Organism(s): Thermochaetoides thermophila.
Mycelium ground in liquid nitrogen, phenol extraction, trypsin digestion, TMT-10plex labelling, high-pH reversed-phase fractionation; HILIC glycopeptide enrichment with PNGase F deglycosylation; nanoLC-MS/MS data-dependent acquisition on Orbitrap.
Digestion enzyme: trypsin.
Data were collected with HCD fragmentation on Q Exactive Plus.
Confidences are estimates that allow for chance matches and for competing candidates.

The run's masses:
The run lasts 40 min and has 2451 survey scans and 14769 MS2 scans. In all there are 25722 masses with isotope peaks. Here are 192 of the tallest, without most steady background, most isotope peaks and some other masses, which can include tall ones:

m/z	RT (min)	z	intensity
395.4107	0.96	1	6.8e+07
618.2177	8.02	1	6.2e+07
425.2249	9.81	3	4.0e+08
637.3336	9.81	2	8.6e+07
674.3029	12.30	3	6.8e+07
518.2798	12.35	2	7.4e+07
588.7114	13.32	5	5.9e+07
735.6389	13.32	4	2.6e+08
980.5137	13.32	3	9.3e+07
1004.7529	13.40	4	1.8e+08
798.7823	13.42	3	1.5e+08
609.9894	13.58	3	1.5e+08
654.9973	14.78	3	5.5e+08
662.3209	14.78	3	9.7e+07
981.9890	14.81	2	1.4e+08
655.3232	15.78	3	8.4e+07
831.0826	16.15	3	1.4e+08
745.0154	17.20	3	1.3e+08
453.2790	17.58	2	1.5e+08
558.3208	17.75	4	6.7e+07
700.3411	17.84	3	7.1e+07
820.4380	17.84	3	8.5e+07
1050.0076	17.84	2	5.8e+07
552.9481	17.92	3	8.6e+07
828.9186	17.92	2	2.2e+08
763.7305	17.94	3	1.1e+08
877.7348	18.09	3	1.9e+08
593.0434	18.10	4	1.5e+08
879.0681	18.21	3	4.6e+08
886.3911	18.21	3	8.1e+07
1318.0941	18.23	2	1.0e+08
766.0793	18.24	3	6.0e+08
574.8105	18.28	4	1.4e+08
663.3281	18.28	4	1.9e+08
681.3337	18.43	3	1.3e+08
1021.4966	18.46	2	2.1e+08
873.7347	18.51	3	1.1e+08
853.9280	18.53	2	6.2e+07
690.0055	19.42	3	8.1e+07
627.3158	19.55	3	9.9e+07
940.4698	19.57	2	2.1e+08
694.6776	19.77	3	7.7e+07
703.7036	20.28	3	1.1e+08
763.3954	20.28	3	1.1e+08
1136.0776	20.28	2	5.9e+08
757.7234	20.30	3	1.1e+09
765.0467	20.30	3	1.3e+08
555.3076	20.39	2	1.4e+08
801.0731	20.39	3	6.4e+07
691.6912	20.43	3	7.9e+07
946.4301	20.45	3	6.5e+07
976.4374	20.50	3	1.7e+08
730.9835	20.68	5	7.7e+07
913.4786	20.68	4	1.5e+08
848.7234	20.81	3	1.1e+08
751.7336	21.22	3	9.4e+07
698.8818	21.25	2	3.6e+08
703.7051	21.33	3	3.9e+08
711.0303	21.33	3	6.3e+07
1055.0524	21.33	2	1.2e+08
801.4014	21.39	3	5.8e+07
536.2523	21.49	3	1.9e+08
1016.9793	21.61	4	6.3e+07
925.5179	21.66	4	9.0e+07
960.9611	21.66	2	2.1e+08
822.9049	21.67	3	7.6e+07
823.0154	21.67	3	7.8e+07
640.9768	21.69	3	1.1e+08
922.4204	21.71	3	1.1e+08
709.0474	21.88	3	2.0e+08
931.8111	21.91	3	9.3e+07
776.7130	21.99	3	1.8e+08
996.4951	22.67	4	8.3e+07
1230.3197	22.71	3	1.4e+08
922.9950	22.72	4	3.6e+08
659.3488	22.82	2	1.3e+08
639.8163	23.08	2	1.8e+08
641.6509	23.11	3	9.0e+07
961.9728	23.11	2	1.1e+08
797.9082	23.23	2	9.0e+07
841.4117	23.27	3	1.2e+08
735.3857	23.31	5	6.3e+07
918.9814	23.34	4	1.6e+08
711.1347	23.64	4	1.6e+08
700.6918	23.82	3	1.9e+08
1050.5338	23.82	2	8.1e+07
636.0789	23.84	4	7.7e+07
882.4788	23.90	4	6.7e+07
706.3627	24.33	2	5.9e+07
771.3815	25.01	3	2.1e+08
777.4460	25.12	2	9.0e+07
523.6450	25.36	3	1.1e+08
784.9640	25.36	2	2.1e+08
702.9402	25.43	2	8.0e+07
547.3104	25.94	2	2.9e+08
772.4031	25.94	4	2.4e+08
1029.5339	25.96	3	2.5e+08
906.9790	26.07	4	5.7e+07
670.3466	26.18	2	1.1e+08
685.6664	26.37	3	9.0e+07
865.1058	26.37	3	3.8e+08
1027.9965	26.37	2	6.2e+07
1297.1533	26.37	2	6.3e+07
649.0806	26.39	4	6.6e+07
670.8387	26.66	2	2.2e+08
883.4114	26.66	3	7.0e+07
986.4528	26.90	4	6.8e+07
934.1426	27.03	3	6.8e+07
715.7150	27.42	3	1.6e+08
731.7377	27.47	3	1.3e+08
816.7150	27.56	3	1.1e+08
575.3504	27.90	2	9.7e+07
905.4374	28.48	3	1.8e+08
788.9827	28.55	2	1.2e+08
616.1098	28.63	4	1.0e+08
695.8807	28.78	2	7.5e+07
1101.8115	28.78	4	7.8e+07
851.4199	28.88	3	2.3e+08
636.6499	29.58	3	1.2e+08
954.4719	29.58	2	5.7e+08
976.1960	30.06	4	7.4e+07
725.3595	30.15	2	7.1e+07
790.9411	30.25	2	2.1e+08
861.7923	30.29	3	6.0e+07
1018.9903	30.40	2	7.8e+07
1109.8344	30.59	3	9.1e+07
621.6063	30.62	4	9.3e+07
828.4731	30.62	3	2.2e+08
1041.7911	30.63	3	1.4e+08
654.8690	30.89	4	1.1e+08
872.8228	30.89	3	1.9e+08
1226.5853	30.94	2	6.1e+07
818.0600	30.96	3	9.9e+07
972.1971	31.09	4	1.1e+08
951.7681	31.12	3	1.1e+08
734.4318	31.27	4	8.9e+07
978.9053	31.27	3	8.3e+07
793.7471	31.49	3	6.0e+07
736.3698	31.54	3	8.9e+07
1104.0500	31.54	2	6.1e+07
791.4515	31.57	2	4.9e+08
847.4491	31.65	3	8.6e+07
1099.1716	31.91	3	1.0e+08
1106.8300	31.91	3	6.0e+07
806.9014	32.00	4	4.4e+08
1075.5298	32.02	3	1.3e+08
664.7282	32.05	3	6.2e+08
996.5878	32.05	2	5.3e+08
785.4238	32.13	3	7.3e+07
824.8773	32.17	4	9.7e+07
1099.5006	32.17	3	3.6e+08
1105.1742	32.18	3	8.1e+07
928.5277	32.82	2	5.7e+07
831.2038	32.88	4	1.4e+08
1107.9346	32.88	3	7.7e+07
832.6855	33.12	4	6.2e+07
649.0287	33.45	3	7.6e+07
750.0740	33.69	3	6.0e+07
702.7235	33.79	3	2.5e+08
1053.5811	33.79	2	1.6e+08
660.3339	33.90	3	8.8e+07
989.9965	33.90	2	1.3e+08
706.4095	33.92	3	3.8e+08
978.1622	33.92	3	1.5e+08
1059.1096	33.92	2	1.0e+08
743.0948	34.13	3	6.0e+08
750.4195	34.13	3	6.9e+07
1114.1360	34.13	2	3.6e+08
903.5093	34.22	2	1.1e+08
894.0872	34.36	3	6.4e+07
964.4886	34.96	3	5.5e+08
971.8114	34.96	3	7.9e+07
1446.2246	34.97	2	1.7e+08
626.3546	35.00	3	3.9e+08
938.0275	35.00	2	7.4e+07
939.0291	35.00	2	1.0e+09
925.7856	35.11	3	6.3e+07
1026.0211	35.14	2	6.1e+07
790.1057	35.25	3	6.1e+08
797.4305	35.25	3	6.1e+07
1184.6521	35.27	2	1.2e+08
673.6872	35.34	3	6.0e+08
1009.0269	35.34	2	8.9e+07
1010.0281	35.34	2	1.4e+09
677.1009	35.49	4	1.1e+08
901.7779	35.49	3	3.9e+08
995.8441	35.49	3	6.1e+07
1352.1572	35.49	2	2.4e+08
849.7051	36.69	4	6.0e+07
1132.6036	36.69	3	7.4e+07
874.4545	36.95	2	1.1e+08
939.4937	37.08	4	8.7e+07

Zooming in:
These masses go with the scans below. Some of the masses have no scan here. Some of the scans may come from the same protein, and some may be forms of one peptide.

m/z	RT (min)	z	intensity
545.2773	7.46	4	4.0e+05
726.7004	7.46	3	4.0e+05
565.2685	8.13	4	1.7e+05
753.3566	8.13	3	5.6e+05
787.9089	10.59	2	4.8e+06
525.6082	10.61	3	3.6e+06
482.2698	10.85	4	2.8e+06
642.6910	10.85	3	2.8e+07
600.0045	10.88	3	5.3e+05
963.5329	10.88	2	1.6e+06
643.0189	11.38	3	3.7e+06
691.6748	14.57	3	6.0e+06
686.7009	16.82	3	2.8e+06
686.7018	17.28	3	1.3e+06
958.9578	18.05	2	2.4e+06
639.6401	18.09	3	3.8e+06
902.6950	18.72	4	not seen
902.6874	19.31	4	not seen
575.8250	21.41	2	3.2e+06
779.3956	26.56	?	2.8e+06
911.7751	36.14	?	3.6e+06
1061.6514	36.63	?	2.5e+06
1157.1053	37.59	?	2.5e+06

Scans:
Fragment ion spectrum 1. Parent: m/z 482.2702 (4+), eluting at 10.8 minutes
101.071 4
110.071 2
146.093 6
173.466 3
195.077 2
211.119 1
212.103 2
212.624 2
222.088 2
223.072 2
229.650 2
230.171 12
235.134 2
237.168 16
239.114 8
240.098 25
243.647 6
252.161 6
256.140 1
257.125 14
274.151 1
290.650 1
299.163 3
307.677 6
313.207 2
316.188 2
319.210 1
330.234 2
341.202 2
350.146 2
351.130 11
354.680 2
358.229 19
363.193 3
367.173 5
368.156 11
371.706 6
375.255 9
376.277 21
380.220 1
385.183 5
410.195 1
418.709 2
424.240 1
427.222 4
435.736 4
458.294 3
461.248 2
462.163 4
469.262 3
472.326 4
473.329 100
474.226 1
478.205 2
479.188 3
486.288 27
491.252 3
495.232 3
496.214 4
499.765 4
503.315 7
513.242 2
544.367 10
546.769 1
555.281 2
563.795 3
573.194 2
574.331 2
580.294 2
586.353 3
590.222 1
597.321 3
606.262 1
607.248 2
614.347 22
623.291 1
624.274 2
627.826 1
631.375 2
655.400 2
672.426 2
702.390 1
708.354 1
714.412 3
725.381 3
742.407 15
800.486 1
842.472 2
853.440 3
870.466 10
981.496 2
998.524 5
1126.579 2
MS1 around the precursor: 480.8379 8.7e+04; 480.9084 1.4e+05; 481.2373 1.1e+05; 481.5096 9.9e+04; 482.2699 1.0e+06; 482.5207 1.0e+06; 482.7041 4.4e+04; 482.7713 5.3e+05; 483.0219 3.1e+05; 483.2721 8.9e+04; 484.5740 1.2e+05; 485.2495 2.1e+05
Peptide: [TMT6plex]-QQQQQQQQQAPK[TMT6plex] [secure]
Peaks accounted for:
* 101.071 = immonium Q
* 230.171 = tag ion
* 237.168 = y2^2
* 257.125 = internal-QQ
* 330.234 = a1
* 358.229 = b1
* 376.277 = y1
* 385.183 = internal-QQQ
* 458.294 = a2
* 469.262 = b2-NH3
* 473.329 = y2
* 486.288 = b2
* 513.242 = internal-QQQQ
* 544.367 = y3
* 586.353 = a3
* 597.321 = b3-NH3
* 614.347 = b3
* 655.400 = y4-NH3
* 672.426 = y4
* 714.412 = a4
* 725.381 = b4-NH3
* 742.407 = b4
* 800.486 = y5
* 842.472 = a5
* 853.440 = b5-NH3
* 870.466 = b5
* 981.496 = b6-NH3
* 998.524 = b6
* 1126.579 = b7

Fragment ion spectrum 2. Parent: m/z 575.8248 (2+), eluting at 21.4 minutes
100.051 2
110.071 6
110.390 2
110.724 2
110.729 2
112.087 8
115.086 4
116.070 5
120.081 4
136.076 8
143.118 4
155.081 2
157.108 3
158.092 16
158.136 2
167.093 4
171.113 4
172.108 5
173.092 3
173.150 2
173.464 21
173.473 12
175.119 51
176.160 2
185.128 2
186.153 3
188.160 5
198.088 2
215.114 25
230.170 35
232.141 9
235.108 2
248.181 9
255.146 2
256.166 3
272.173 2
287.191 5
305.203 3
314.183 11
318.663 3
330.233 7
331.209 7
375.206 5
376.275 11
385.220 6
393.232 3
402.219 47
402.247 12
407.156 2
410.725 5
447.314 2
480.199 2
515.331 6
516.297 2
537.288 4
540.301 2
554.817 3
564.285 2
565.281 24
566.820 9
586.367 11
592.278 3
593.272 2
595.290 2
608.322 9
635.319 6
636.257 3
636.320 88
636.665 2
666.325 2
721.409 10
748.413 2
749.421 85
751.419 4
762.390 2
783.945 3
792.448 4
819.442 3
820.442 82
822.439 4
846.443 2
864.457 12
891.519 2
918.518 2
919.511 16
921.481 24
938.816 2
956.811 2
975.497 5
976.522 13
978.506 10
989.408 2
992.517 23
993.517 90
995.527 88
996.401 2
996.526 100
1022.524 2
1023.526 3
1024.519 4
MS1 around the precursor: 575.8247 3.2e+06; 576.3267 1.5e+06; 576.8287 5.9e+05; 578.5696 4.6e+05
Peptide: [TMT6plex]-GDYAIAVGR [secure]
Peaks accounted for:
* 112.087 = immonium R-NH3
* 136.076 = immonium Y
* 143.118 = internal-AV-CO
* 157.108 = y1-H2O
* 158.092 = y1-NH3
* 171.113 = internal-AV
* 175.119 = y1
* 185.128 = internal-AI
* 215.114 = y2-NH3
* 230.170 = tag ion
* 232.141 = y2
* 235.108 = internal-YA
* 256.166 = internal-AIA
* 287.191 = b1
* 314.183 = y3-NH3
* 331.209 = y3
* 385.220 = y4-NH3
* 402.219 = b2
* 402.247 = y4
* 515.331 = y5
* 537.288 = a3
* 565.281 = b3
* 566.820 = parent-H2O^2
* 586.367 = y6
* 608.322 = a4
* 636.320 = b4
* 792.448 = a6
* 820.442 = b6
* 846.443 = y8-H2O
* 864.457 = y8
* 891.519 = a7
* 919.511 = b7
* 976.522 = b8

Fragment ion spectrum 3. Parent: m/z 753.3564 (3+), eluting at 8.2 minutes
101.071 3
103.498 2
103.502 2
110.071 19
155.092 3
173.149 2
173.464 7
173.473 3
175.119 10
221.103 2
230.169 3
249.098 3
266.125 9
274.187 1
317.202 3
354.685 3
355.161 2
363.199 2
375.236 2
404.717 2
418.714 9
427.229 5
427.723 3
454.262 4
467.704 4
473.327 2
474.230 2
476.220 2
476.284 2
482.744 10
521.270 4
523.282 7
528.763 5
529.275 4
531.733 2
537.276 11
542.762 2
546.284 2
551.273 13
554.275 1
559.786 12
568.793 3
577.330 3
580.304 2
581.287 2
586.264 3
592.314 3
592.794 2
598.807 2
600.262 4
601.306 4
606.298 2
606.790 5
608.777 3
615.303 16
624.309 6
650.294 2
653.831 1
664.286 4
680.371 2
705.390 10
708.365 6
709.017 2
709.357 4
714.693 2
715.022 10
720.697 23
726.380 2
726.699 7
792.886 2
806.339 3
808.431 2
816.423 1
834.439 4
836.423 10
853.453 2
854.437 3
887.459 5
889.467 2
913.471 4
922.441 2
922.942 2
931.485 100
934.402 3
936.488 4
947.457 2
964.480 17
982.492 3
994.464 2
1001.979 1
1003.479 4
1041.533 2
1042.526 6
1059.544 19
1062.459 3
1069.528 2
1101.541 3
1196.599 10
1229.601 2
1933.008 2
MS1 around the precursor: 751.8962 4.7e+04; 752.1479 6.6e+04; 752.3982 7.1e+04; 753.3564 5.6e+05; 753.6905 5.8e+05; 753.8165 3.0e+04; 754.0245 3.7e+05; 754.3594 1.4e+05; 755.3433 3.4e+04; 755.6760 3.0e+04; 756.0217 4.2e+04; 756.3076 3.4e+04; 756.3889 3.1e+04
Peptide: [TMT6plex]-SHS[Phospho]GQQQHQPEQTTTVR [secure]
Peaks accounted for:
* 101.071 = immonium Q
* 110.071 = immonium H
* 175.119 = y1
* 230.169 = tag ion
* 266.125 = internal-QH
* 274.187 = y2
* 317.202 = b1
* 354.685 = b5-H3PO4^2
* 355.161 = internal-QPE
* 375.236 = y3
* 418.714 = b6-H3PO4^2
* 454.262 = b2
* 467.704 = b6^2
* 476.284 = y4
* 482.744 = b7-H3PO4^2
* 521.270 = y9-H2O^2
* 523.282 = b3-H3PO4
* 531.733 = b7^2
* 551.273 = b8-H3PO4^2
* 577.330 = y5
* 580.304 = b4-H3PO4
* 598.807 = y10^2
* 600.262 = b8^2
* 615.303 = b9-H3PO4^2
* 653.831 = y11-H2O^2
* 664.286 = b9^2
* 705.390 = y6
* 708.365 = b5-H3PO4
* 720.697 = parent-H3PO4^3
* 806.339 = b5
* 816.423 = y7-H2O
* 834.439 = y7
* 836.423 = b6-H3PO4
* 913.471 = y8-H2O
* 922.441 = y16-H3PO4^2
* 922.942 = y16-H3PO4^2 isotope
* 931.485 = y8
* 934.402 = b6
* 964.480 = b7-H3PO4
* 1041.533 = y9-H2O
* 1042.526 = y9-NH3
* 1059.544 = y9
* 1062.459 = b7
* 1101.541 = b8-H3PO4
* 1196.599 = y10
* 1229.601 = b9-H3PO4

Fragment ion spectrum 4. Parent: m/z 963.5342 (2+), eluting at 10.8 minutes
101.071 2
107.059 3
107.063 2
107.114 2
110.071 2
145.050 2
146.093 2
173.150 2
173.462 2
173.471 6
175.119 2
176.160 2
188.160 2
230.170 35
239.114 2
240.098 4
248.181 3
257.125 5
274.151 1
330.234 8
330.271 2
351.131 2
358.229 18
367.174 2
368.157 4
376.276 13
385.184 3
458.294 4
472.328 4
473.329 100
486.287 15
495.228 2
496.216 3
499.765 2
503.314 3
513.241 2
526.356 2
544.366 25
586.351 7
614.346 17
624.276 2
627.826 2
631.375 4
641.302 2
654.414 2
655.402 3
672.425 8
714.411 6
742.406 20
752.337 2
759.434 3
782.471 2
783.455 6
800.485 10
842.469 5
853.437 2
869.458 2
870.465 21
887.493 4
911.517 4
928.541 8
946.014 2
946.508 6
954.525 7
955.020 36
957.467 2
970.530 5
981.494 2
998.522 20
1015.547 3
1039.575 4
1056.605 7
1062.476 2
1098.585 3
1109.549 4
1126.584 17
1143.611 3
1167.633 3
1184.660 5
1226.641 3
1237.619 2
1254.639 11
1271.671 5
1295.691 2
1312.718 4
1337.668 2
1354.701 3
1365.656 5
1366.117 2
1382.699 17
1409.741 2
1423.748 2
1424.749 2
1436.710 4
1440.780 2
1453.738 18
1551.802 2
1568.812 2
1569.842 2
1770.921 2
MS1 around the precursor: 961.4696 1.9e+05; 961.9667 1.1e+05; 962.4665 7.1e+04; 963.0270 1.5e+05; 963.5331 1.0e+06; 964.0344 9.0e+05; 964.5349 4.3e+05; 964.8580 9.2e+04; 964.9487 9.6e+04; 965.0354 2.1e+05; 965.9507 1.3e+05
The same neutral mass as scan 1, at another charge and at about the same time. Shared peaks include scan 1's b5, b6, b7, y1, y2, y3, y4 and y5.
Peptide: [TMT6plex]-QQQQQQQQQAPK[TMT6plex] [secure]
Peaks accounted for:
* 101.071 = immonium Q
* 230.170 = tag ion
* 257.125 = internal-QQ
* 330.234 = a1
* 358.229 = b1
* 376.276 = y1
* 385.184 = internal-QQQ
* 458.294 = a2
* 473.329 = y2
* 486.287 = b2
* 513.241 = internal-QQQQ
* 526.356 = y3-H2O
* 544.366 = y3
* 586.351 = a3
* 614.346 = b3
* 654.414 = y4-H2O
* 655.402 = y4-NH3
* 672.425 = y4
* 714.411 = a4
* 742.406 = b4
* 783.455 = y5-NH3
* 800.485 = y5
* 842.469 = a5
* 853.437 = b5-NH3
* 870.465 = b5
* 911.517 = y6-NH3
* 928.541 = y6
* 954.525 = parent-H2O^2
* 955.020 = parent-NH3^2
* 970.530 = a6
* 981.494 = b6-NH3
* 998.522 = b6
* 1039.575 = y7-NH3
* 1056.605 = y7
* 1098.585 = a7
* 1109.549 = b7-NH3
* 1126.584 = b7
* 1167.633 = y8-NH3
* 1184.660 = y8
* 1226.641 = a8
* 1237.619 = b8-NH3
* 1254.639 = b8
* 1295.691 = y9-NH3
* 1312.718 = y9
* 1354.701 = a9
* 1382.699 = b9
* 1423.748 = y10-NH3
* 1424.749 = y10-NH3 isotope
* 1436.710 = b10-NH3
* 1440.780 = y10
* 1453.738 = b10
* 1551.802 = y11-NH3

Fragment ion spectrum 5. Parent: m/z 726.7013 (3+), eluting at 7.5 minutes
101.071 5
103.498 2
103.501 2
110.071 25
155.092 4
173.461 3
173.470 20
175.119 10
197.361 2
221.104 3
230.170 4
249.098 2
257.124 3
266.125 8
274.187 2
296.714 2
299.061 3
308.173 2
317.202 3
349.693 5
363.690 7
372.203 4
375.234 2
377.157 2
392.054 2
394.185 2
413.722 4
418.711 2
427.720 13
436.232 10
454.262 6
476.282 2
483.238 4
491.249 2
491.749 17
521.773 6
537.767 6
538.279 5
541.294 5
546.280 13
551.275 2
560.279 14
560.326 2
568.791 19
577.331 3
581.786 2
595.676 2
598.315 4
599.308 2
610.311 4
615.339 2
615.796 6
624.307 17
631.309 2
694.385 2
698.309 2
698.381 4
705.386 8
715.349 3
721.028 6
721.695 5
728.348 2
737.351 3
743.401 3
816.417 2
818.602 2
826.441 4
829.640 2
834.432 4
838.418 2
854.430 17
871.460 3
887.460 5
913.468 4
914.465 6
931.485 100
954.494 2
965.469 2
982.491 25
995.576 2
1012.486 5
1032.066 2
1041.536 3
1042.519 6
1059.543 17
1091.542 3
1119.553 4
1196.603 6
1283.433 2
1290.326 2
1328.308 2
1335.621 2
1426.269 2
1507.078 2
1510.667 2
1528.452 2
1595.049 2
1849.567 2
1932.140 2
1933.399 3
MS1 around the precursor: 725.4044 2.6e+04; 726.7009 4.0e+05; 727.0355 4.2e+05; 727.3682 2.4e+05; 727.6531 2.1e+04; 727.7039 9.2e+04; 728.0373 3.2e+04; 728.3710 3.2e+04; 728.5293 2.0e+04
Relative to scan 3, this peptide measures about 79.97 Da lighter. The peaks in common include that scan's y3, y4, y5, y6, y7, y8, y9 and y10. Moved by the same mass, divided by the ion's charge: scan 3's b6 to 854.430, b6^2 to 427.720, b7 to 982.491, b7^2 to 491.749, b8^2 to 560.279.
Peptide: [TMT6plex]-SHSGQQQHQPEQTTTVR [secure]
Peaks accounted for:
* 101.071 = immonium Q
* 110.071 = immonium H
* 175.119 = y1
* 230.170 = tag ion
* 257.124 = internal-QQ
* 266.125 = internal-QH
* 274.187 = y2
* 317.202 = b1
* 363.690 = b5^2
* 375.234 = y3
* 394.185 = internal-QQH
* 418.711 = b6-H2O^2
* 427.720 = b6^2
* 454.262 = b2
* 476.282 = y4
* 483.238 = b7-NH3^2
* 491.749 = b7^2
* 541.294 = b3
* 551.275 = b8-H2O^2
* 560.279 = b8^2
* 577.331 = y5
* 598.315 = b4
* 615.796 = b9-NH3^2
* 624.307 = b9^2
* 705.386 = y6
* 721.028 = parent-NH3^3
* 728.348 = b11-H2O^2
* 737.351 = b11^2
* 816.417 = y7-H2O
* 826.441 = a6
* 834.432 = y7
* 854.430 = b6
* 913.468 = y8-H2O
* 914.465 = y8-NH3
* 931.485 = y8
* 954.494 = a7
* 965.469 = b7-NH3
* 982.491 = b7
* 1041.536 = y9-H2O
* 1042.519 = y9-NH3
* 1059.543 = y9
* 1119.553 = b8
* 1196.603 = y10

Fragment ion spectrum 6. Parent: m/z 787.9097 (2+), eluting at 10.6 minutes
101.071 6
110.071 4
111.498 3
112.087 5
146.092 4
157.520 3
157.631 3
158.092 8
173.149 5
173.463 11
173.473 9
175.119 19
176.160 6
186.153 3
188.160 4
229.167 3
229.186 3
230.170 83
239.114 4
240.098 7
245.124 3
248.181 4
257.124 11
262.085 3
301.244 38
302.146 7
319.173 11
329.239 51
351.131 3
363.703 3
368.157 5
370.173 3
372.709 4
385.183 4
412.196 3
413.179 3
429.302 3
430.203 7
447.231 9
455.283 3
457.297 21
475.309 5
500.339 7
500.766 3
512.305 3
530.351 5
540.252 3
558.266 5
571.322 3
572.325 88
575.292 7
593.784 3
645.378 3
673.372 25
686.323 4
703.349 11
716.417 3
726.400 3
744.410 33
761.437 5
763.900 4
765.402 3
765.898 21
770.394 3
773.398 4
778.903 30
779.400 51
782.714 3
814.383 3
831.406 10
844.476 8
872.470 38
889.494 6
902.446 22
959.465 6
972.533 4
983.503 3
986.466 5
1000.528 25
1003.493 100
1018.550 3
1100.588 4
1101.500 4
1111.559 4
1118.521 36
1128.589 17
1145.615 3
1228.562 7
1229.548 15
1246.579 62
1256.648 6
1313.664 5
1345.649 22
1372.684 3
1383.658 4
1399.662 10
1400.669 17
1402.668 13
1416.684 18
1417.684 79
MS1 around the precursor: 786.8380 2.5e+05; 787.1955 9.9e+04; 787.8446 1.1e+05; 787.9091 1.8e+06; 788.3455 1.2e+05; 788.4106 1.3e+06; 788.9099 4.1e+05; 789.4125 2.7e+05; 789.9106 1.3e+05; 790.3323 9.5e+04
Peptide: [TMT6plex]-VQDTAQQQQGSR [secure]
Peaks accounted for:
* 101.071 = immonium Q
* 112.087 = immonium R-NH3
* 158.092 = y1-NH3
* 175.119 = y1
* 230.170 = tag ion
* 245.124 = y2-NH3
* 257.124 = internal-QQ
* 301.244 = a1
* 302.146 = y3-NH3
* 319.173 = y3
* 329.239 = b1
* 385.183 = internal-QQQ
* 429.302 = a2
* 430.203 = y4-NH3
* 447.231 = y4
* 457.297 = b2
* 558.266 = y5-NH3
* 572.325 = b3
* 575.292 = y5
* 645.378 = a4
* 673.372 = b4
* 686.323 = y6-NH3
* 703.349 = y6
* 716.417 = a5
* 726.400 = b5-H2O
* 744.410 = b5
* 778.903 = parent-H2O^2
* 779.400 = parent-NH3^2
* 814.383 = y7-NH3
* 831.406 = y7
* 844.476 = a6
* 872.470 = b6
* 902.446 = y8
* 972.533 = a7
* 983.503 = b7-NH3
* 986.466 = y9-NH3
* 1000.528 = b7
* 1003.493 = y9
* 1100.588 = a8
* 1101.500 = y10-NH3
* 1111.559 = b8-NH3
* 1118.521 = y10
* 1128.589 = b8
* 1228.562 = y11-H2O
* 1229.548 = y11-NH3
* 1246.579 = y11
* 1256.648 = b9
* 1313.664 = b10

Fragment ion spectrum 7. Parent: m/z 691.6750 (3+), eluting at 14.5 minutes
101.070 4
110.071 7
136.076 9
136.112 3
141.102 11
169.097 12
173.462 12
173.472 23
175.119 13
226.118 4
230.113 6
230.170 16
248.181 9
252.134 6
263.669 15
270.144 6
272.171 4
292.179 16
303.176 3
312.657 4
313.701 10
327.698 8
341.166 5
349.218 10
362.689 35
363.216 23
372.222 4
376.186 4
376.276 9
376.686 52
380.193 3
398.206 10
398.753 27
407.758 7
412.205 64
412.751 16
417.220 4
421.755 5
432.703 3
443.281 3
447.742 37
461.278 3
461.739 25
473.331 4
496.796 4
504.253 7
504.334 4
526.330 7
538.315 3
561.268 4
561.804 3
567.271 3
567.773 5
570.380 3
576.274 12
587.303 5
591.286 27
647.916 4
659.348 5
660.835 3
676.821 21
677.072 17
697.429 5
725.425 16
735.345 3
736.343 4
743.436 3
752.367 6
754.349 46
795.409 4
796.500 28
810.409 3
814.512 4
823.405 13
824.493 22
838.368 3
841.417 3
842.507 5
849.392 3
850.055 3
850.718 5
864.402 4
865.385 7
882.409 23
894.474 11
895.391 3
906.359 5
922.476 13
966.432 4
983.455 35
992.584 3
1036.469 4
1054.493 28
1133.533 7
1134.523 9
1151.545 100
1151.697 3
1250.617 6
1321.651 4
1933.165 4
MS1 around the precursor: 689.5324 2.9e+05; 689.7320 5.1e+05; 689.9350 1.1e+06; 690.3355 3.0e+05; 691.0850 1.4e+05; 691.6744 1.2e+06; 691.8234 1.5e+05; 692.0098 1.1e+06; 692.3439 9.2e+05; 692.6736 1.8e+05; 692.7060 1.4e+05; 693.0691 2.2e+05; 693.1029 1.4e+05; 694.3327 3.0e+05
Peptide: [TMT6plex]-RAS[Phospho]GAAVPATQYSSNQR [secure]
Peaks accounted for:
* 101.070 = immonium Q
* 136.076 = immonium Y
* 141.102 = internal-PA-CO
* 169.097 = internal-PA
* 175.119 = y1
* 230.113 = internal-TQ
* 230.170 = tag ion
* 252.134 = internal-PAT-H2O
* 263.669 = b3-H3PO4^2
* 270.144 = internal-PAT
* 292.179 = b4-H3PO4^2
* 303.176 = y2
* 312.657 = b3^2
* 327.698 = b5-H3PO4^2
* 341.166 = b4^2
* 363.216 = b6-H3PO4^2
* 376.686 = b5^2
* 398.206 = internal-PATQ
* 412.205 = b6^2
* 412.751 = b7-H3PO4^2
* 417.220 = y3
* 432.703 = y7-H2O^2
* 461.278 = b8-H3PO4^2
* 461.739 = b7^2
* 496.796 = b9-H3PO4^2
* 504.253 = y4
* 526.330 = b3-H3PO4
* 561.268 = internal-PATQY
* 567.271 = y10-H2O^2
* 576.274 = y10^2
* 587.303 = b10-H2O^2
* 591.286 = y5
* 725.425 = b6-H3PO4
* 735.345 = b5-NH3
* 736.343 = y6-H2O
* 752.367 = b5
* 754.349 = y6
* 795.409 = a6
* 823.405 = b6
* 824.493 = b7-H3PO4
* 864.402 = y7-H2O
* 865.385 = y7-NH3
* 882.409 = y7
* 894.474 = a7
* 922.476 = b7
* 966.432 = y8-NH3
* 983.455 = y8
* 992.584 = b9-H3PO4
* 1054.493 = y9
* 1133.533 = y10-H2O
* 1134.523 = y10-NH3
* 1151.545 = y10
* 1250.617 = y11
* 1321.651 = y12

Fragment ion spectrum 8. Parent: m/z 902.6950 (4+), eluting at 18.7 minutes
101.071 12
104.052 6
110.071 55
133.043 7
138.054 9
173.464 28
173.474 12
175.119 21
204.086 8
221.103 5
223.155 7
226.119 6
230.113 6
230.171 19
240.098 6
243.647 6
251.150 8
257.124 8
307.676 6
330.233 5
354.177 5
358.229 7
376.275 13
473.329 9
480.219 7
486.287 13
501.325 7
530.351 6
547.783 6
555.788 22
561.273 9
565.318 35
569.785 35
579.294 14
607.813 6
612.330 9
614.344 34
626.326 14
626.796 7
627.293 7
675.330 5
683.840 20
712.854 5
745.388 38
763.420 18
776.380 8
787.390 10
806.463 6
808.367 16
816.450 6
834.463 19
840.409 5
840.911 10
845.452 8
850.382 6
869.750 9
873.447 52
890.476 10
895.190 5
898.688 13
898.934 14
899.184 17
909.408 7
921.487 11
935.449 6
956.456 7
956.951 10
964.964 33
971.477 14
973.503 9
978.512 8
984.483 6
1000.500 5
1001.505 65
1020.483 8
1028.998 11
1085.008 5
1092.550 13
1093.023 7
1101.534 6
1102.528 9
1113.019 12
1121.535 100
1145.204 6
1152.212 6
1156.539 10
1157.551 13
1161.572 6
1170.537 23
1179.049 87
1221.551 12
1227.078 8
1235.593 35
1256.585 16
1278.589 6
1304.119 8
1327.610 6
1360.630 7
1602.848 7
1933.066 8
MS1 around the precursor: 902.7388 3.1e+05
Peptide: [TMT6plex]-QQQMQQHLN[Deamidated]GQQPQQYRPGMPSPMQQQR [secure]
Peaks accounted for:
* 101.071 = immonium Q
* 104.052 = immonium M
* 110.071 = immonium H
* 175.119 = y1
* 223.155 = internal-HL-CO
* 226.119 = internal-QP
* 230.171 = tag ion
* 251.150 = internal-HL
* 257.124 = internal-QQ
* 330.233 = a1
* 354.177 = internal-QQP
* 358.229 = b1
* 486.287 = b2
* 561.273 = b7-NH3^2
* 569.785 = b7^2
* 614.344 = b3
* 626.326 = b8^2
* 675.330 = b9-NH3^2
* 683.840 = b9^2
* 745.388 = b4
* 776.380 = b11^2
* 787.390 = y6
* 840.409 = b12^2
* 840.911 = b12^2 isotope
* 845.452 = a5
* 869.750 = y22^3
* 873.447 = b5
* 956.456 = y16-NH3^2
* 956.951 = y16-NH3^2 isotope
* 964.964 = y16^2
* 971.477 = y8
* 973.503 = a6
* 984.483 = b6-NH3
* 1001.505 = b6
* 1020.483 = y17-NH3^2
* 1028.998 = y17^2
* 1093.023 = y18^2
* 1113.019 = y19-NH3^2
* 1121.535 = y19^2
* 1145.204 = b27^3
* 1170.537 = y20-NH3^2
* 1179.049 = y20^2
* 1227.078 = y21-NH3^2
* 1235.593 = y21^2
* 1256.585 = y11
* 1304.119 = y22^2

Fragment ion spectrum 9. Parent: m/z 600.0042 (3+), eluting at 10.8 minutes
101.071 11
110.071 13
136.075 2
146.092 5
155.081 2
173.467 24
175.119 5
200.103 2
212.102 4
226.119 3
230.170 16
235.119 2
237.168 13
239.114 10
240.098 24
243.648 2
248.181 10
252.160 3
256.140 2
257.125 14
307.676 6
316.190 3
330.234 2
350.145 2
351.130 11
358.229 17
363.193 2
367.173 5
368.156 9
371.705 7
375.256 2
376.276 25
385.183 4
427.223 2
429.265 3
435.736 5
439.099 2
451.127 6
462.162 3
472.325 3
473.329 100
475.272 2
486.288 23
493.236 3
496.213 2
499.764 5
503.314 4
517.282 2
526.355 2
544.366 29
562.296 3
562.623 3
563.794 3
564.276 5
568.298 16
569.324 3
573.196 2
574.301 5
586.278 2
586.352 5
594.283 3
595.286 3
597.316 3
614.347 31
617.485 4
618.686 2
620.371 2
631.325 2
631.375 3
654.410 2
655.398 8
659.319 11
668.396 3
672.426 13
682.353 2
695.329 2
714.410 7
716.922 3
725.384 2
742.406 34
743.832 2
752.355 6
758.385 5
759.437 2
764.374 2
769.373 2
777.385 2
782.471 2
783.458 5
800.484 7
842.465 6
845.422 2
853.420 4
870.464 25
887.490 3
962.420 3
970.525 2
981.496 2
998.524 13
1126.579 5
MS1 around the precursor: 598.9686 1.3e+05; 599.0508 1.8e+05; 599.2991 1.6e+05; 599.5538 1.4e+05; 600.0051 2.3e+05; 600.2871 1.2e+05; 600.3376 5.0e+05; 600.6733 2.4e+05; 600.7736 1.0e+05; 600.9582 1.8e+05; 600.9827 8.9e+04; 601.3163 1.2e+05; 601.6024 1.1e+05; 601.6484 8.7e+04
Against scan 1, this peptide measures about 128.06 Da lighter. The two peak together, so the shorter may have broken off the longer in the ion source. Shared peaks include scan 1's b6, b7, y1, y2, y2^2, y3, y4 and y5.
Peptide: [TMT6plex]-QQQQQQQQAPK[TMT6plex] [secure]
Peaks accounted for:
* 101.071 = immonium Q
* 200.103 = internal-QA
* 230.170 = tag ion
* 237.168 = y2^2
* 257.125 = internal-QQ
* 330.234 = a1
* 358.229 = b1
* 376.276 = y1
* 385.183 = internal-QQQ
* 473.329 = y2
* 486.288 = b2
* 526.355 = y3-H2O
* 544.366 = y3
* 586.352 = a3
* 597.316 = b3-NH3
* 614.347 = b3
* 654.410 = y4-H2O
* 655.398 = y4-NH3
* 672.426 = y4
* 714.410 = a4
* 725.384 = b4-NH3
* 742.406 = b4
* 783.458 = y5-NH3
* 800.484 = y5
* 842.465 = a5
* 870.464 = b5
* 970.525 = a6
* 981.496 = b6-NH3
* 998.524 = b6
* 1126.579 = b7

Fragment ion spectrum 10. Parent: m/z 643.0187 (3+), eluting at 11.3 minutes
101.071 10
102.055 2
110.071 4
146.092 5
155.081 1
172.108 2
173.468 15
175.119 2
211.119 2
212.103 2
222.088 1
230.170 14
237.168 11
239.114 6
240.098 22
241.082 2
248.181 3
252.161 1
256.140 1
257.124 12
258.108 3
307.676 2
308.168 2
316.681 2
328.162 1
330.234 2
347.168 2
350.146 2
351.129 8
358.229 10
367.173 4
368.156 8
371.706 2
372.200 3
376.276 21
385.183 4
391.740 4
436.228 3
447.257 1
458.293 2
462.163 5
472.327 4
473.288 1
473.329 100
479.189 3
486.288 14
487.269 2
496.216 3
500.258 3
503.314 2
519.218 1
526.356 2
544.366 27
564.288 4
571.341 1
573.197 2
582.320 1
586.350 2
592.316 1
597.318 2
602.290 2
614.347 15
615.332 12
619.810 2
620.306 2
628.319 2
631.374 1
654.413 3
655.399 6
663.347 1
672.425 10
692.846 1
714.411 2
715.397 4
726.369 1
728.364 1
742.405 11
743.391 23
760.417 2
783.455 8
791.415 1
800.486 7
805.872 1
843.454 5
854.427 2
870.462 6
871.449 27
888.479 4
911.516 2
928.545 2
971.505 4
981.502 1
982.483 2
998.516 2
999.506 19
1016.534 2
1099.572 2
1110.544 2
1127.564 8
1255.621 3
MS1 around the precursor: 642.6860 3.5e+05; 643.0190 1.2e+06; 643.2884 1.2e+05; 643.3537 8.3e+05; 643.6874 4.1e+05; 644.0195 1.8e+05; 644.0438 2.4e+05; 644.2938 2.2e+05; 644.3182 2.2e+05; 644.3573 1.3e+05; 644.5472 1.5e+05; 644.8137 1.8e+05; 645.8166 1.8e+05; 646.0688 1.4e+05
Peptide: [TMT6plex]-QQQQ[Deamidated]QQQQQAPK[TMT6plex] [outside chance]; else [TMT6plex]-QQQQQ[Deamidated]QQQQAPK[TMT6plex] [outside chance]; else [TMT6plex]-QQQ[Deamidated]QQQQQQAPK[TMT6plex] [outside chance]
Peaks accounted for, assuming the first:
* 101.071 = immonium Q
* 230.170 = tag ion
* 237.168 = y2^2
* 257.124 = internal-QQ
* 258.108 = internal-QQ[Deamidated]
* 328.162 = internal-QQA
* 330.234 = a1
* 358.229 = b1
* 376.276 = y1
* 385.183 = internal-QQQ
* 458.293 = a2
* 473.329 = y2
* 486.288 = b2
* 526.356 = y3-H2O
* 544.366 = y3
* 586.350 = a3
* 597.318 = b3-NH3
* 614.347 = b3
* 654.413 = y4-H2O
* 655.399 = y4-NH3
* 672.425 = y4
* 715.397 = a4
* 726.369 = b4-NH3
* 743.391 = b4
* 783.455 = y5-NH3
* 800.486 = y5
* 843.454 = a5
* 854.427 = b5-NH3
* 871.449 = b5
* 911.516 = y6-NH3
* 928.545 = y6
* 971.505 = a6
* 981.502 = b6-H2O
* 982.483 = b6-NH3
* 999.506 = b6
* 1099.572 = a7
* 1110.544 = b7-NH3
* 1127.564 = b7
* 1255.621 = b8

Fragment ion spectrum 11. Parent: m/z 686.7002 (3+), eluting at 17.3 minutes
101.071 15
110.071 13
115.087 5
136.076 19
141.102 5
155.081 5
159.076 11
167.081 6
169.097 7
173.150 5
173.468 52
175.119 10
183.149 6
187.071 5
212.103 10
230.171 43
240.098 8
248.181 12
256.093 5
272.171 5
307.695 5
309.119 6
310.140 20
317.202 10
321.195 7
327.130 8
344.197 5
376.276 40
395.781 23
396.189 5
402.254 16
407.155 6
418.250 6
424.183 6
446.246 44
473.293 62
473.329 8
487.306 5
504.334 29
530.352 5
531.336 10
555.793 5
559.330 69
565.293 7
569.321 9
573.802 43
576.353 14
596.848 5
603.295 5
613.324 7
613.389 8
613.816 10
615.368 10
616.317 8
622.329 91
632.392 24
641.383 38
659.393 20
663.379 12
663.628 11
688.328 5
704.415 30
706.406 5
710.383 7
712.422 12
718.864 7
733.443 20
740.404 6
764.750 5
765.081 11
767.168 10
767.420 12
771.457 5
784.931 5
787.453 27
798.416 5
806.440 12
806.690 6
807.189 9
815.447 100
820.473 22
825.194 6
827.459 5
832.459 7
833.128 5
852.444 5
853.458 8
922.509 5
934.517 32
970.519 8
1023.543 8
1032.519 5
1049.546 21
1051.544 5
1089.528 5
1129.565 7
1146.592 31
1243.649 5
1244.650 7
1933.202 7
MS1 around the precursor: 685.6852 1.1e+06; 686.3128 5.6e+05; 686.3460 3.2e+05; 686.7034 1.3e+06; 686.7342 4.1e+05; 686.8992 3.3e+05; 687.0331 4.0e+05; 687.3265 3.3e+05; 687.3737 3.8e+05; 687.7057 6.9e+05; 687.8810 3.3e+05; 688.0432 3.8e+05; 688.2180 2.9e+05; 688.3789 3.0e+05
Peptide: [TMT6plex]-SELQQPPN[Deamidated]NSTQQK[TMT6plex] [probable]; else [TMT6plex]-SELQQPPNN[Deamidated]STQQK[TMT6plex] [outside chance]
Peaks accounted for, assuming the first:
* 101.071 = immonium Q
* 230.171 = tag ion
* 310.140 = internal-PPN[Deamidated]
* 317.202 = b1
* 327.130 = internal-PN[Deamidated]N
* 376.276 = y1
* 418.250 = a2
* 424.183 = internal-PPN[Deamidated]N
* 446.246 = b2
* 487.306 = y2-NH3
* 504.334 = y2
* 531.336 = a3
* 559.330 = b3
* 565.293 = y8-NH3^2
* 573.802 = y8^2
* 613.324 = y9-H2O^2
* 613.816 = y9-NH3^2
* 615.368 = y3-NH3
* 622.329 = y9^2
* 632.392 = y3
* 733.443 = y4
* 787.453 = a5
* 798.416 = b5-NH3
* 815.447 = b5
* 820.473 = y5
* 934.517 = y6
* 1032.519 = y7-NH3
* 1049.546 = y7
* 1129.565 = y8-NH3
* 1146.592 = y8
* 1243.649 = y9
* 1244.650 = y9 isotope

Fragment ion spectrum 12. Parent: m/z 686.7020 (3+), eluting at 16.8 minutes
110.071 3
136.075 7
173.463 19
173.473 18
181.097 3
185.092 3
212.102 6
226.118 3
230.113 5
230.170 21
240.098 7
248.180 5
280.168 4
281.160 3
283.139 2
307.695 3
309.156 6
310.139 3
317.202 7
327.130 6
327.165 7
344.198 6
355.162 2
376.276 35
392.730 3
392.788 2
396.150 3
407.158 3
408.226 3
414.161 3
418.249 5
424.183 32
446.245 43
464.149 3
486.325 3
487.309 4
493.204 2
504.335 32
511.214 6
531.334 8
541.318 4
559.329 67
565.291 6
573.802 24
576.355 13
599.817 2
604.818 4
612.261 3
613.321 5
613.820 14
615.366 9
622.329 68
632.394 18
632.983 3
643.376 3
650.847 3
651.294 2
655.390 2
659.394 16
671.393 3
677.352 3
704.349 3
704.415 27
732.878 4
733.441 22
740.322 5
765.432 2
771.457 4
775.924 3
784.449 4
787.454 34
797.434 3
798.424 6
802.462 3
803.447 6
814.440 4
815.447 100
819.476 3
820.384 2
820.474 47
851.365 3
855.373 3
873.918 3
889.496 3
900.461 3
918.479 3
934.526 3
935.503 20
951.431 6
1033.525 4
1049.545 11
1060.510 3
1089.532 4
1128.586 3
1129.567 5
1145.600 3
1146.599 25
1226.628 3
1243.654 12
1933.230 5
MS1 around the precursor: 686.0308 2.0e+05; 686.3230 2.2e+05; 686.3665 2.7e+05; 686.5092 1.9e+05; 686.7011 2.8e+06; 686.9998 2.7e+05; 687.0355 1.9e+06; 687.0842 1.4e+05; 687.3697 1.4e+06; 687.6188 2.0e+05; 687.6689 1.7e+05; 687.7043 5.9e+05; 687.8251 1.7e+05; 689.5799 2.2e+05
Same precursor as scan 11 and at about the same time. A modification may sit on another residue here, which would move the fragments between the two sites. Shared peaks include scan 11's y3, y4, y5, y7, y8, y8^2, y9 and y9^2.
Peptide: [TMT6plex]-SELQQPPNN[Deamidated]STQQK[TMT6plex] [secure]
Peaks accounted for:
* 212.102 = internal-PN
* 226.118 = internal-QP
* 230.113 = internal-TQ
* 230.170 = tag ion
* 309.156 = internal-PPN
* 317.202 = b1
* 327.130 = internal-PNN[Deamidated]
* 376.276 = y1
* 414.161 = internal-PNN[Deamidated]S
* 418.249 = a2
* 424.183 = internal-PPNN[Deamidated]
* 446.245 = b2
* 486.325 = y2-H2O
* 487.309 = y2-NH3
* 504.335 = y2
* 511.214 = internal-PPNN[Deamidated]S
* 531.334 = a3
* 541.318 = b3-H2O
* 559.329 = b3
* 565.291 = y8-NH3^2
* 573.802 = y8^2
* 612.261 = internal-PPNN[Deamidated]ST
* 613.321 = y9-H2O^2
* 613.820 = y9-NH3^2
* 615.366 = y3-NH3
* 622.329 = y9^2
* 632.394 = y3
* 677.352 = y10-H2O^2
* 733.441 = y4
* 787.454 = a5
* 797.434 = b5-H2O
* 798.424 = b5-NH3
* 802.462 = y5-H2O
* 803.447 = y5-NH3
* 815.447 = b5
* 820.474 = y5
* 918.479 = y6-NH3
* 935.503 = y6
* 1049.545 = y7
* 1128.586 = y8-H2O
* 1129.567 = y8-NH3
* 1146.599 = y8
* 1226.628 = y9-NH3
* 1243.654 = y9

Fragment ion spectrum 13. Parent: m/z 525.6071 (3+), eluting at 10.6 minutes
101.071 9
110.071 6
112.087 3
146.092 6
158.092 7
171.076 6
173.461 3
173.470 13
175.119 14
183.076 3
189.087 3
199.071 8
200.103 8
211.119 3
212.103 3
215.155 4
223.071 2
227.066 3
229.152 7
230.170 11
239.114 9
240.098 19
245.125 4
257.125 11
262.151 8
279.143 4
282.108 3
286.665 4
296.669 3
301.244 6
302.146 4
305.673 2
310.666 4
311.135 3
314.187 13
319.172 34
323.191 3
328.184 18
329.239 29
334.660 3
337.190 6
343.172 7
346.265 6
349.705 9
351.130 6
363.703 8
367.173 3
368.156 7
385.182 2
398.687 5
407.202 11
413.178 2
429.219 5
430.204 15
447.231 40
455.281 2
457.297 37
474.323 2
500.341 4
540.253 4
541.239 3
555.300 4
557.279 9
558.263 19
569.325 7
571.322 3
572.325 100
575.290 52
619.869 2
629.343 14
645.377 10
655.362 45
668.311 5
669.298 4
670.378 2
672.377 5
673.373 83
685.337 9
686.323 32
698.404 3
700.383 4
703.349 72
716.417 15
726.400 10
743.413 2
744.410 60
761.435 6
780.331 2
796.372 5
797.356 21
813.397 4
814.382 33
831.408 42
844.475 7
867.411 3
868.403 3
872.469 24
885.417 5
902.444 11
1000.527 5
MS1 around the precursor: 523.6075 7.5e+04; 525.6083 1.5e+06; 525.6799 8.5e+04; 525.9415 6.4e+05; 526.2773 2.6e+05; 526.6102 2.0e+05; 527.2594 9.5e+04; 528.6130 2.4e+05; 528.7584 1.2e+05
Same neutral mass as scan 6, in a different charge state and at about the same time. The peaks in common include scan 6's b7, y1, y3, y4, y5, y6, y7 and y8.
Peptide: [TMT6plex]-VQDTAQQQQGSR [secure]
Peaks accounted for:
* 101.071 = immonium Q
* 112.087 = immonium R-NH3
* 158.092 = y1-NH3
* 175.119 = y1
* 200.103 = internal-AQ
* 230.170 = tag ion
* 245.125 = y2-NH3
* 257.125 = internal-QQ
* 262.151 = y2
* 279.143 = y5-H2O^2
* 301.244 = a1
* 302.146 = y3-NH3
* 319.172 = y3
* 329.239 = b1
* 343.172 = y6-H2O^2
* 385.182 = internal-QQQ
* 407.202 = y7-H2O^2
* 429.219 = y4-H2O
* 430.204 = y4-NH3
* 447.231 = y4
* 457.297 = b2
* 555.300 = b3-NH3
* 557.279 = y5-H2O
* 558.263 = y5-NH3
* 572.325 = b3
* 575.290 = y5
* 645.377 = a4
* 655.362 = b4-H2O
* 673.373 = b4
* 685.337 = y6-H2O
* 686.323 = y6-NH3
* 703.349 = y6
* 716.417 = a5
* 726.400 = b5-H2O
* 744.410 = b5
* 813.397 = y7-H2O
* 814.382 = y7-NH3
* 831.408 = y7
* 844.475 = a6
* 872.469 = b6
* 885.417 = y8-NH3
* 902.444 = y8
* 1000.527 = b7

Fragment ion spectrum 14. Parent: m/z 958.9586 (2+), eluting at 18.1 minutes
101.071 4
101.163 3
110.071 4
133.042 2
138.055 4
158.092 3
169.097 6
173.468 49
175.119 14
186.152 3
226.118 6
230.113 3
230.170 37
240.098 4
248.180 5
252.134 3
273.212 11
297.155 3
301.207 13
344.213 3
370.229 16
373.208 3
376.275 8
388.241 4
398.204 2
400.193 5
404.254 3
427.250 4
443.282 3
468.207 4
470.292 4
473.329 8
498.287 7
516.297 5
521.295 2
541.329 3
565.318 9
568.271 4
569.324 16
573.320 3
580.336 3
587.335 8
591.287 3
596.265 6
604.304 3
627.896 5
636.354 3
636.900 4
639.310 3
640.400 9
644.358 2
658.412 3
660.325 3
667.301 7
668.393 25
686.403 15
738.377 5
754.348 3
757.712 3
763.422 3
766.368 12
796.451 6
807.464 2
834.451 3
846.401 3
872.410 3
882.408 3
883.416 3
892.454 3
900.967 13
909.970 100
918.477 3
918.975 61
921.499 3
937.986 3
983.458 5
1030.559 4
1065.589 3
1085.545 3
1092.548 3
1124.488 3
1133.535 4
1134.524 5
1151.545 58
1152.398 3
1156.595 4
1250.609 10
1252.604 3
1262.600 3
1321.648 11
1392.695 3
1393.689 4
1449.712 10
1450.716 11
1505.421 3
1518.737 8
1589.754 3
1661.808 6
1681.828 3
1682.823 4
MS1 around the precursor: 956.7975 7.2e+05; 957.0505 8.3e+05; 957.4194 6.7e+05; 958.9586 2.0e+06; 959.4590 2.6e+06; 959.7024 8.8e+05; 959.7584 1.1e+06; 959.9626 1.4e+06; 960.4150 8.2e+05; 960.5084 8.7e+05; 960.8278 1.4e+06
Compared with scan 7, this peptide measures about 156.10 Da lighter. Shared peaks include that scan's y1, y5, y6, y7, y8, y10, y11 and y12. Shifted by that mass: scan 7's b5 to 596.265 (b4 here), b6 to 667.301 (b5 here), b7 to 766.368 (b6 here).
Peptide: [TMT6plex]-AS[Phospho]GAAVPATQYSSNQR [secure]
Peaks accounted for:
* 101.071 = immonium Q
* 158.092 = y1-NH3
* 169.097 = internal-PA
* 175.119 = y1
* 230.113 = internal-TQ
* 230.170 = tag ion
* 273.212 = a1
* 301.207 = b1
* 370.229 = b2-H3PO4
* 398.204 = internal-PATQ
* 400.193 = y3-NH3
* 427.250 = b3-H3PO4
* 468.207 = b2
* 498.287 = b4-H3PO4
* 568.271 = a4
* 569.324 = b5-H3PO4
* 591.287 = y5
* 596.265 = b4
* 639.310 = a5
* 667.301 = b5
* 668.393 = b6-H3PO4
* 738.377 = a6
* 754.348 = y6
* 766.368 = b6
* 882.408 = y7
* 883.416 = y7 isotope
* 909.970 = parent-H3PO4^2
* 983.458 = y8
* 1065.589 = b10-H3PO4
* 1133.535 = y10-H2O
* 1134.524 = y10-NH3
* 1151.545 = y10
* 1250.609 = y11
* 1321.648 = y12
* 1392.695 = y13
* 1393.689 = y13 isotope
* 1449.712 = y14
* 1450.716 = y14 isotope
* 1518.737 = y15-H3PO4

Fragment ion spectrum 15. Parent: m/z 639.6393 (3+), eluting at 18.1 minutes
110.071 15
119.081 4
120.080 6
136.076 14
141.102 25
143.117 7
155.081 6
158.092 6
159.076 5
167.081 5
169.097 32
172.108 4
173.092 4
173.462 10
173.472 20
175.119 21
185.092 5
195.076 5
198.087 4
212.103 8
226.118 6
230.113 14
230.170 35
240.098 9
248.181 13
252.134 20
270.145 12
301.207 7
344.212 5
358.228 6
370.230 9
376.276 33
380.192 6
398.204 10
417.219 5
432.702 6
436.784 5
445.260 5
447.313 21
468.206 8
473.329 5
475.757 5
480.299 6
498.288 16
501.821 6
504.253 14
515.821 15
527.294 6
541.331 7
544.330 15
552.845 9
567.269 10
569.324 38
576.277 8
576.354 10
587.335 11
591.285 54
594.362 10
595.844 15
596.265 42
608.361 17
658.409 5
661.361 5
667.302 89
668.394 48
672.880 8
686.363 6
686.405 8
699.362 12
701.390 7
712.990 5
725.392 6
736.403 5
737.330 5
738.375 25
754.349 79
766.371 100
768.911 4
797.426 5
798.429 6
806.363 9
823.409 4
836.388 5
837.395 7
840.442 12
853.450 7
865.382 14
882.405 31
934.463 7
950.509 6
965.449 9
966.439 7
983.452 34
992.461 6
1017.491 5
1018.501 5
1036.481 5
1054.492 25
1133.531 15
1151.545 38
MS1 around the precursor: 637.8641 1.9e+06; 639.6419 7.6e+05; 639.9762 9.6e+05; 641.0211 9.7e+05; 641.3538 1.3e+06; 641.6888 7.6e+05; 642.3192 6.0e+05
The same neutral mass as scan 14, in a different charge state and at about the same time. Shared peaks include scan 14's b5, b6, y1, y5, y6, y7, y8 and y10.
Peptide: [TMT6plex]-AS[Phospho]GAAVPATQYSSNQR [secure]
Peaks accounted for:
* 136.076 = immonium Y
* 141.102 = internal-PA-CO
* 155.081 = internal-AT-H2O
* 158.092 = y1-NH3
* 169.097 = internal-PA
* 173.092 = internal-AT
* 175.119 = y1
* 212.103 = internal-TQ-H2O
* 230.113 = internal-TQ
* 230.170 = tag ion
* 252.134 = internal-PAT-H2O
* 270.145 = internal-PAT
* 301.207 = b1
* 370.230 = b2-H3PO4
* 398.204 = internal-PATQ
* 417.219 = y3
* 432.702 = y7-H2O^2
* 468.206 = b2
* 498.288 = b4-H3PO4
* 504.253 = y4
* 567.269 = y10-H2O^2
* 569.324 = b5-H3PO4
* 576.277 = y10^2
* 591.285 = y5
* 596.265 = b4
* 667.302 = b5
* 668.394 = b6-H3PO4
* 738.375 = a6
* 754.349 = y6
* 766.371 = b6
* 865.382 = y7-NH3
* 882.405 = y7
* 934.463 = b8
* 965.449 = y8-H2O
* 983.452 = y8
* 1017.491 = b9-H2O
* 1018.501 = b9-H2O isotope
* 1036.481 = y9-H2O
* 1054.492 = y9
* 1133.531 = y10-H2O
* 1151.545 = y10

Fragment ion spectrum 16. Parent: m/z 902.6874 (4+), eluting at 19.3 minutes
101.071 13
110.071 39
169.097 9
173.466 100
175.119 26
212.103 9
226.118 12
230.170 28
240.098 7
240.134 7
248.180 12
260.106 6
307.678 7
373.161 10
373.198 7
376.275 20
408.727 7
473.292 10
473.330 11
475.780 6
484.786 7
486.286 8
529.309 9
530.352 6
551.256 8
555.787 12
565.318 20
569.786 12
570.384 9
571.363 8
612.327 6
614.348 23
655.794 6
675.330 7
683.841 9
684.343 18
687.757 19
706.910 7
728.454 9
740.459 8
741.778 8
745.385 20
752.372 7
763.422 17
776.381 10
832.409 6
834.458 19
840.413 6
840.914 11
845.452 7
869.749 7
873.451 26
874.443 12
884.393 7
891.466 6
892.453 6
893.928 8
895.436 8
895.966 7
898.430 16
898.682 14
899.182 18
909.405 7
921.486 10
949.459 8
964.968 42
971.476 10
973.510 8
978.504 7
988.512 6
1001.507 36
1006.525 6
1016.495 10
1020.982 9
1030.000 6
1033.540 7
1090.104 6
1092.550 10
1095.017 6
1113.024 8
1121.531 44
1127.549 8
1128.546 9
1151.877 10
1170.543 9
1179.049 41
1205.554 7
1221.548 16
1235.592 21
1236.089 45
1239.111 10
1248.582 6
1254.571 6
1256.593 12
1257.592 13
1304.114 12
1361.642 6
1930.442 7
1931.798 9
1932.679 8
The same precursor as scan 8. The peaks in common include scan 8's y8, y11, y16^2, y19^2, y20^2, y21^2, y22^2 and y22^3.
Peptide: [TMT6plex]-QQQMQQHLN[Deamidated]GQQPQQYRPGMPSPMQQQR [probable]
Peaks accounted for:
* 101.071 = immonium Q
* 110.071 = immonium H
* 175.119 = y1
* 230.170 = tag ion
* 486.286 = b2
* 569.786 = b7^2
* 614.348 = b3
* 675.330 = b9-NH3^2
* 683.841 = b9^2
* 745.385 = b4
* 776.381 = b11^2
* 840.413 = b12^2
* 840.914 = b12^2 isotope
* 845.452 = a5
* 869.749 = y22^3
* 873.451 = b5
* 898.430 = parent-NH3^4
* 898.682 = parent-NH3^4 isotope
* 964.968 = y16^2
* 971.476 = y8
* 973.510 = a6
* 1001.507 = b6
* 1113.024 = y19-NH3^2
* 1121.531 = y19^2
* 1170.543 = y20-NH3^2
* 1179.049 = y20^2
* 1235.592 = y21^2
* 1236.089 = y21^2 isotope
* 1256.593 = y11
* 1257.592 = y11 isotope
* 1304.114 = y22^2

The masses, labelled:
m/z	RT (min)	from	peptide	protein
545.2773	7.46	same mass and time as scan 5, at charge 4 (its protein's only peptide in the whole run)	[TMT6plex]-SHSGQQQHQPEQTTTVR	Sacsin/Nov domain-containing protein (G0SGU0) (rests on one peptide)
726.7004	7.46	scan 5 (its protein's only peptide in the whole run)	[TMT6plex]-SHSGQQQHQPEQTTTVR	Sacsin/Nov domain-containing protein (G0SGU0) (rests on one peptide)
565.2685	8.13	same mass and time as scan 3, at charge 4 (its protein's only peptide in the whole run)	[TMT6plex]-SHS[Phospho]GQQQHQPEQTTTVR	Sacsin/Nov domain-containing protein (G0SGU0) (rests on one peptide)
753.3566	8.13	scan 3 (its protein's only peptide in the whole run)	[TMT6plex]-SHS[Phospho]GQQQHQPEQTTTVR	Sacsin/Nov domain-containing protein (G0SGU0) (rests on one peptide)
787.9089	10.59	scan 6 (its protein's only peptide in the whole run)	[TMT6plex]-VQDTAQQQQGSR	Long-chain-alcohol oxidase (G0S2U9) (rests on one peptide)
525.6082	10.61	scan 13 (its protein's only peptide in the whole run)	[TMT6plex]-VQDTAQQQQGSR	Long-chain-alcohol oxidase (G0S2U9) (rests on one peptide)
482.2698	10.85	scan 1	[TMT6plex]-QQQQQQQQQAPK[TMT6plex]	Valine--tRNA ligase, mitochondrial (G0S102)
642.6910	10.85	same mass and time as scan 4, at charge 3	[TMT6plex]-QQQQQQQQQAPK[TMT6plex]	Valine--tRNA ligase, mitochondrial (G0S102)
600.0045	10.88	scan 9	[TMT6plex]-QQQQQQQQAPK[TMT6plex]	Valine--tRNA ligase, mitochondrial (G0S102)
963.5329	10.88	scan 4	[TMT6plex]-QQQQQQQQQAPK[TMT6plex]	Valine--tRNA ligase, mitochondrial (G0S102)
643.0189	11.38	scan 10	[TMT6plex]-QQQQ[Deamidated]QQQQQAPK[TMT6plex] (site uncertain)	Valine--tRNA ligase, mitochondrial (G0S102)
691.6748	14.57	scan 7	[TMT6plex]-RAS[Phospho]GAAVPATQYSSNQR	Bromo domain-containing protein (G0S8N9)
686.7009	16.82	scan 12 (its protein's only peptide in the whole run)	[TMT6plex]-SELQQPPNN[Deamidated]STQQK[TMT6plex]	RRM domain-containing protein (G0SFP4) (rests on one peptide)
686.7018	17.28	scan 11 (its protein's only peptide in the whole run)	[TMT6plex]-SELQQPPN[Deamidated]NSTQQK[TMT6plex] (site uncertain)	RRM domain-containing protein (G0SFP4) (rests on one peptide)
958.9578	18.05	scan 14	[TMT6plex]-AS[Phospho]GAAVPATQYSSNQR	Bromo domain-containing protein (G0S8N9)
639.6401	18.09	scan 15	[TMT6plex]-AS[Phospho]GAAVPATQYSSNQR	Bromo domain-containing protein (G0S8N9)
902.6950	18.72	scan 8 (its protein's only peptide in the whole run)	[TMT6plex]-QQQMQQHLN[Deamidated]GQQPQQYRPGMPSPMQQQR	Transcription initiation factor IIA large subunit (G0SCR3) (rests on one peptide)
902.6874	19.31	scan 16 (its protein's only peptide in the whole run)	[TMT6plex]-QQQMQQHLN[Deamidated]GQQPQQYRPGMPSPMQQQR	Transcription initiation factor IIA large subunit (G0SCR3) (rests on one peptide)
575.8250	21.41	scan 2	[TMT6plex]-GDYAIAVGR	Nucleoside diphosphate kinase (G0SG41)
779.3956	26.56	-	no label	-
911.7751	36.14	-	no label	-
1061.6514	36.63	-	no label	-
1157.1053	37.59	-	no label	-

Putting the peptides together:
- Scans 1, 4, 9 and 10: 2 peptides of Valine--tRNA ligase, mitochondrial (CTHT_0011860, G0S102, Chaetomium thermophilum). These scans cover residues 47-58 of its 1037 residues.
- Scans 7, 14 and 15: 2 peptides of Bromo domain-containing protein (CTHT_0038800, G0S8N9, Chaetomium thermophilum). These scans cover residues 306-322 of its 441 residues.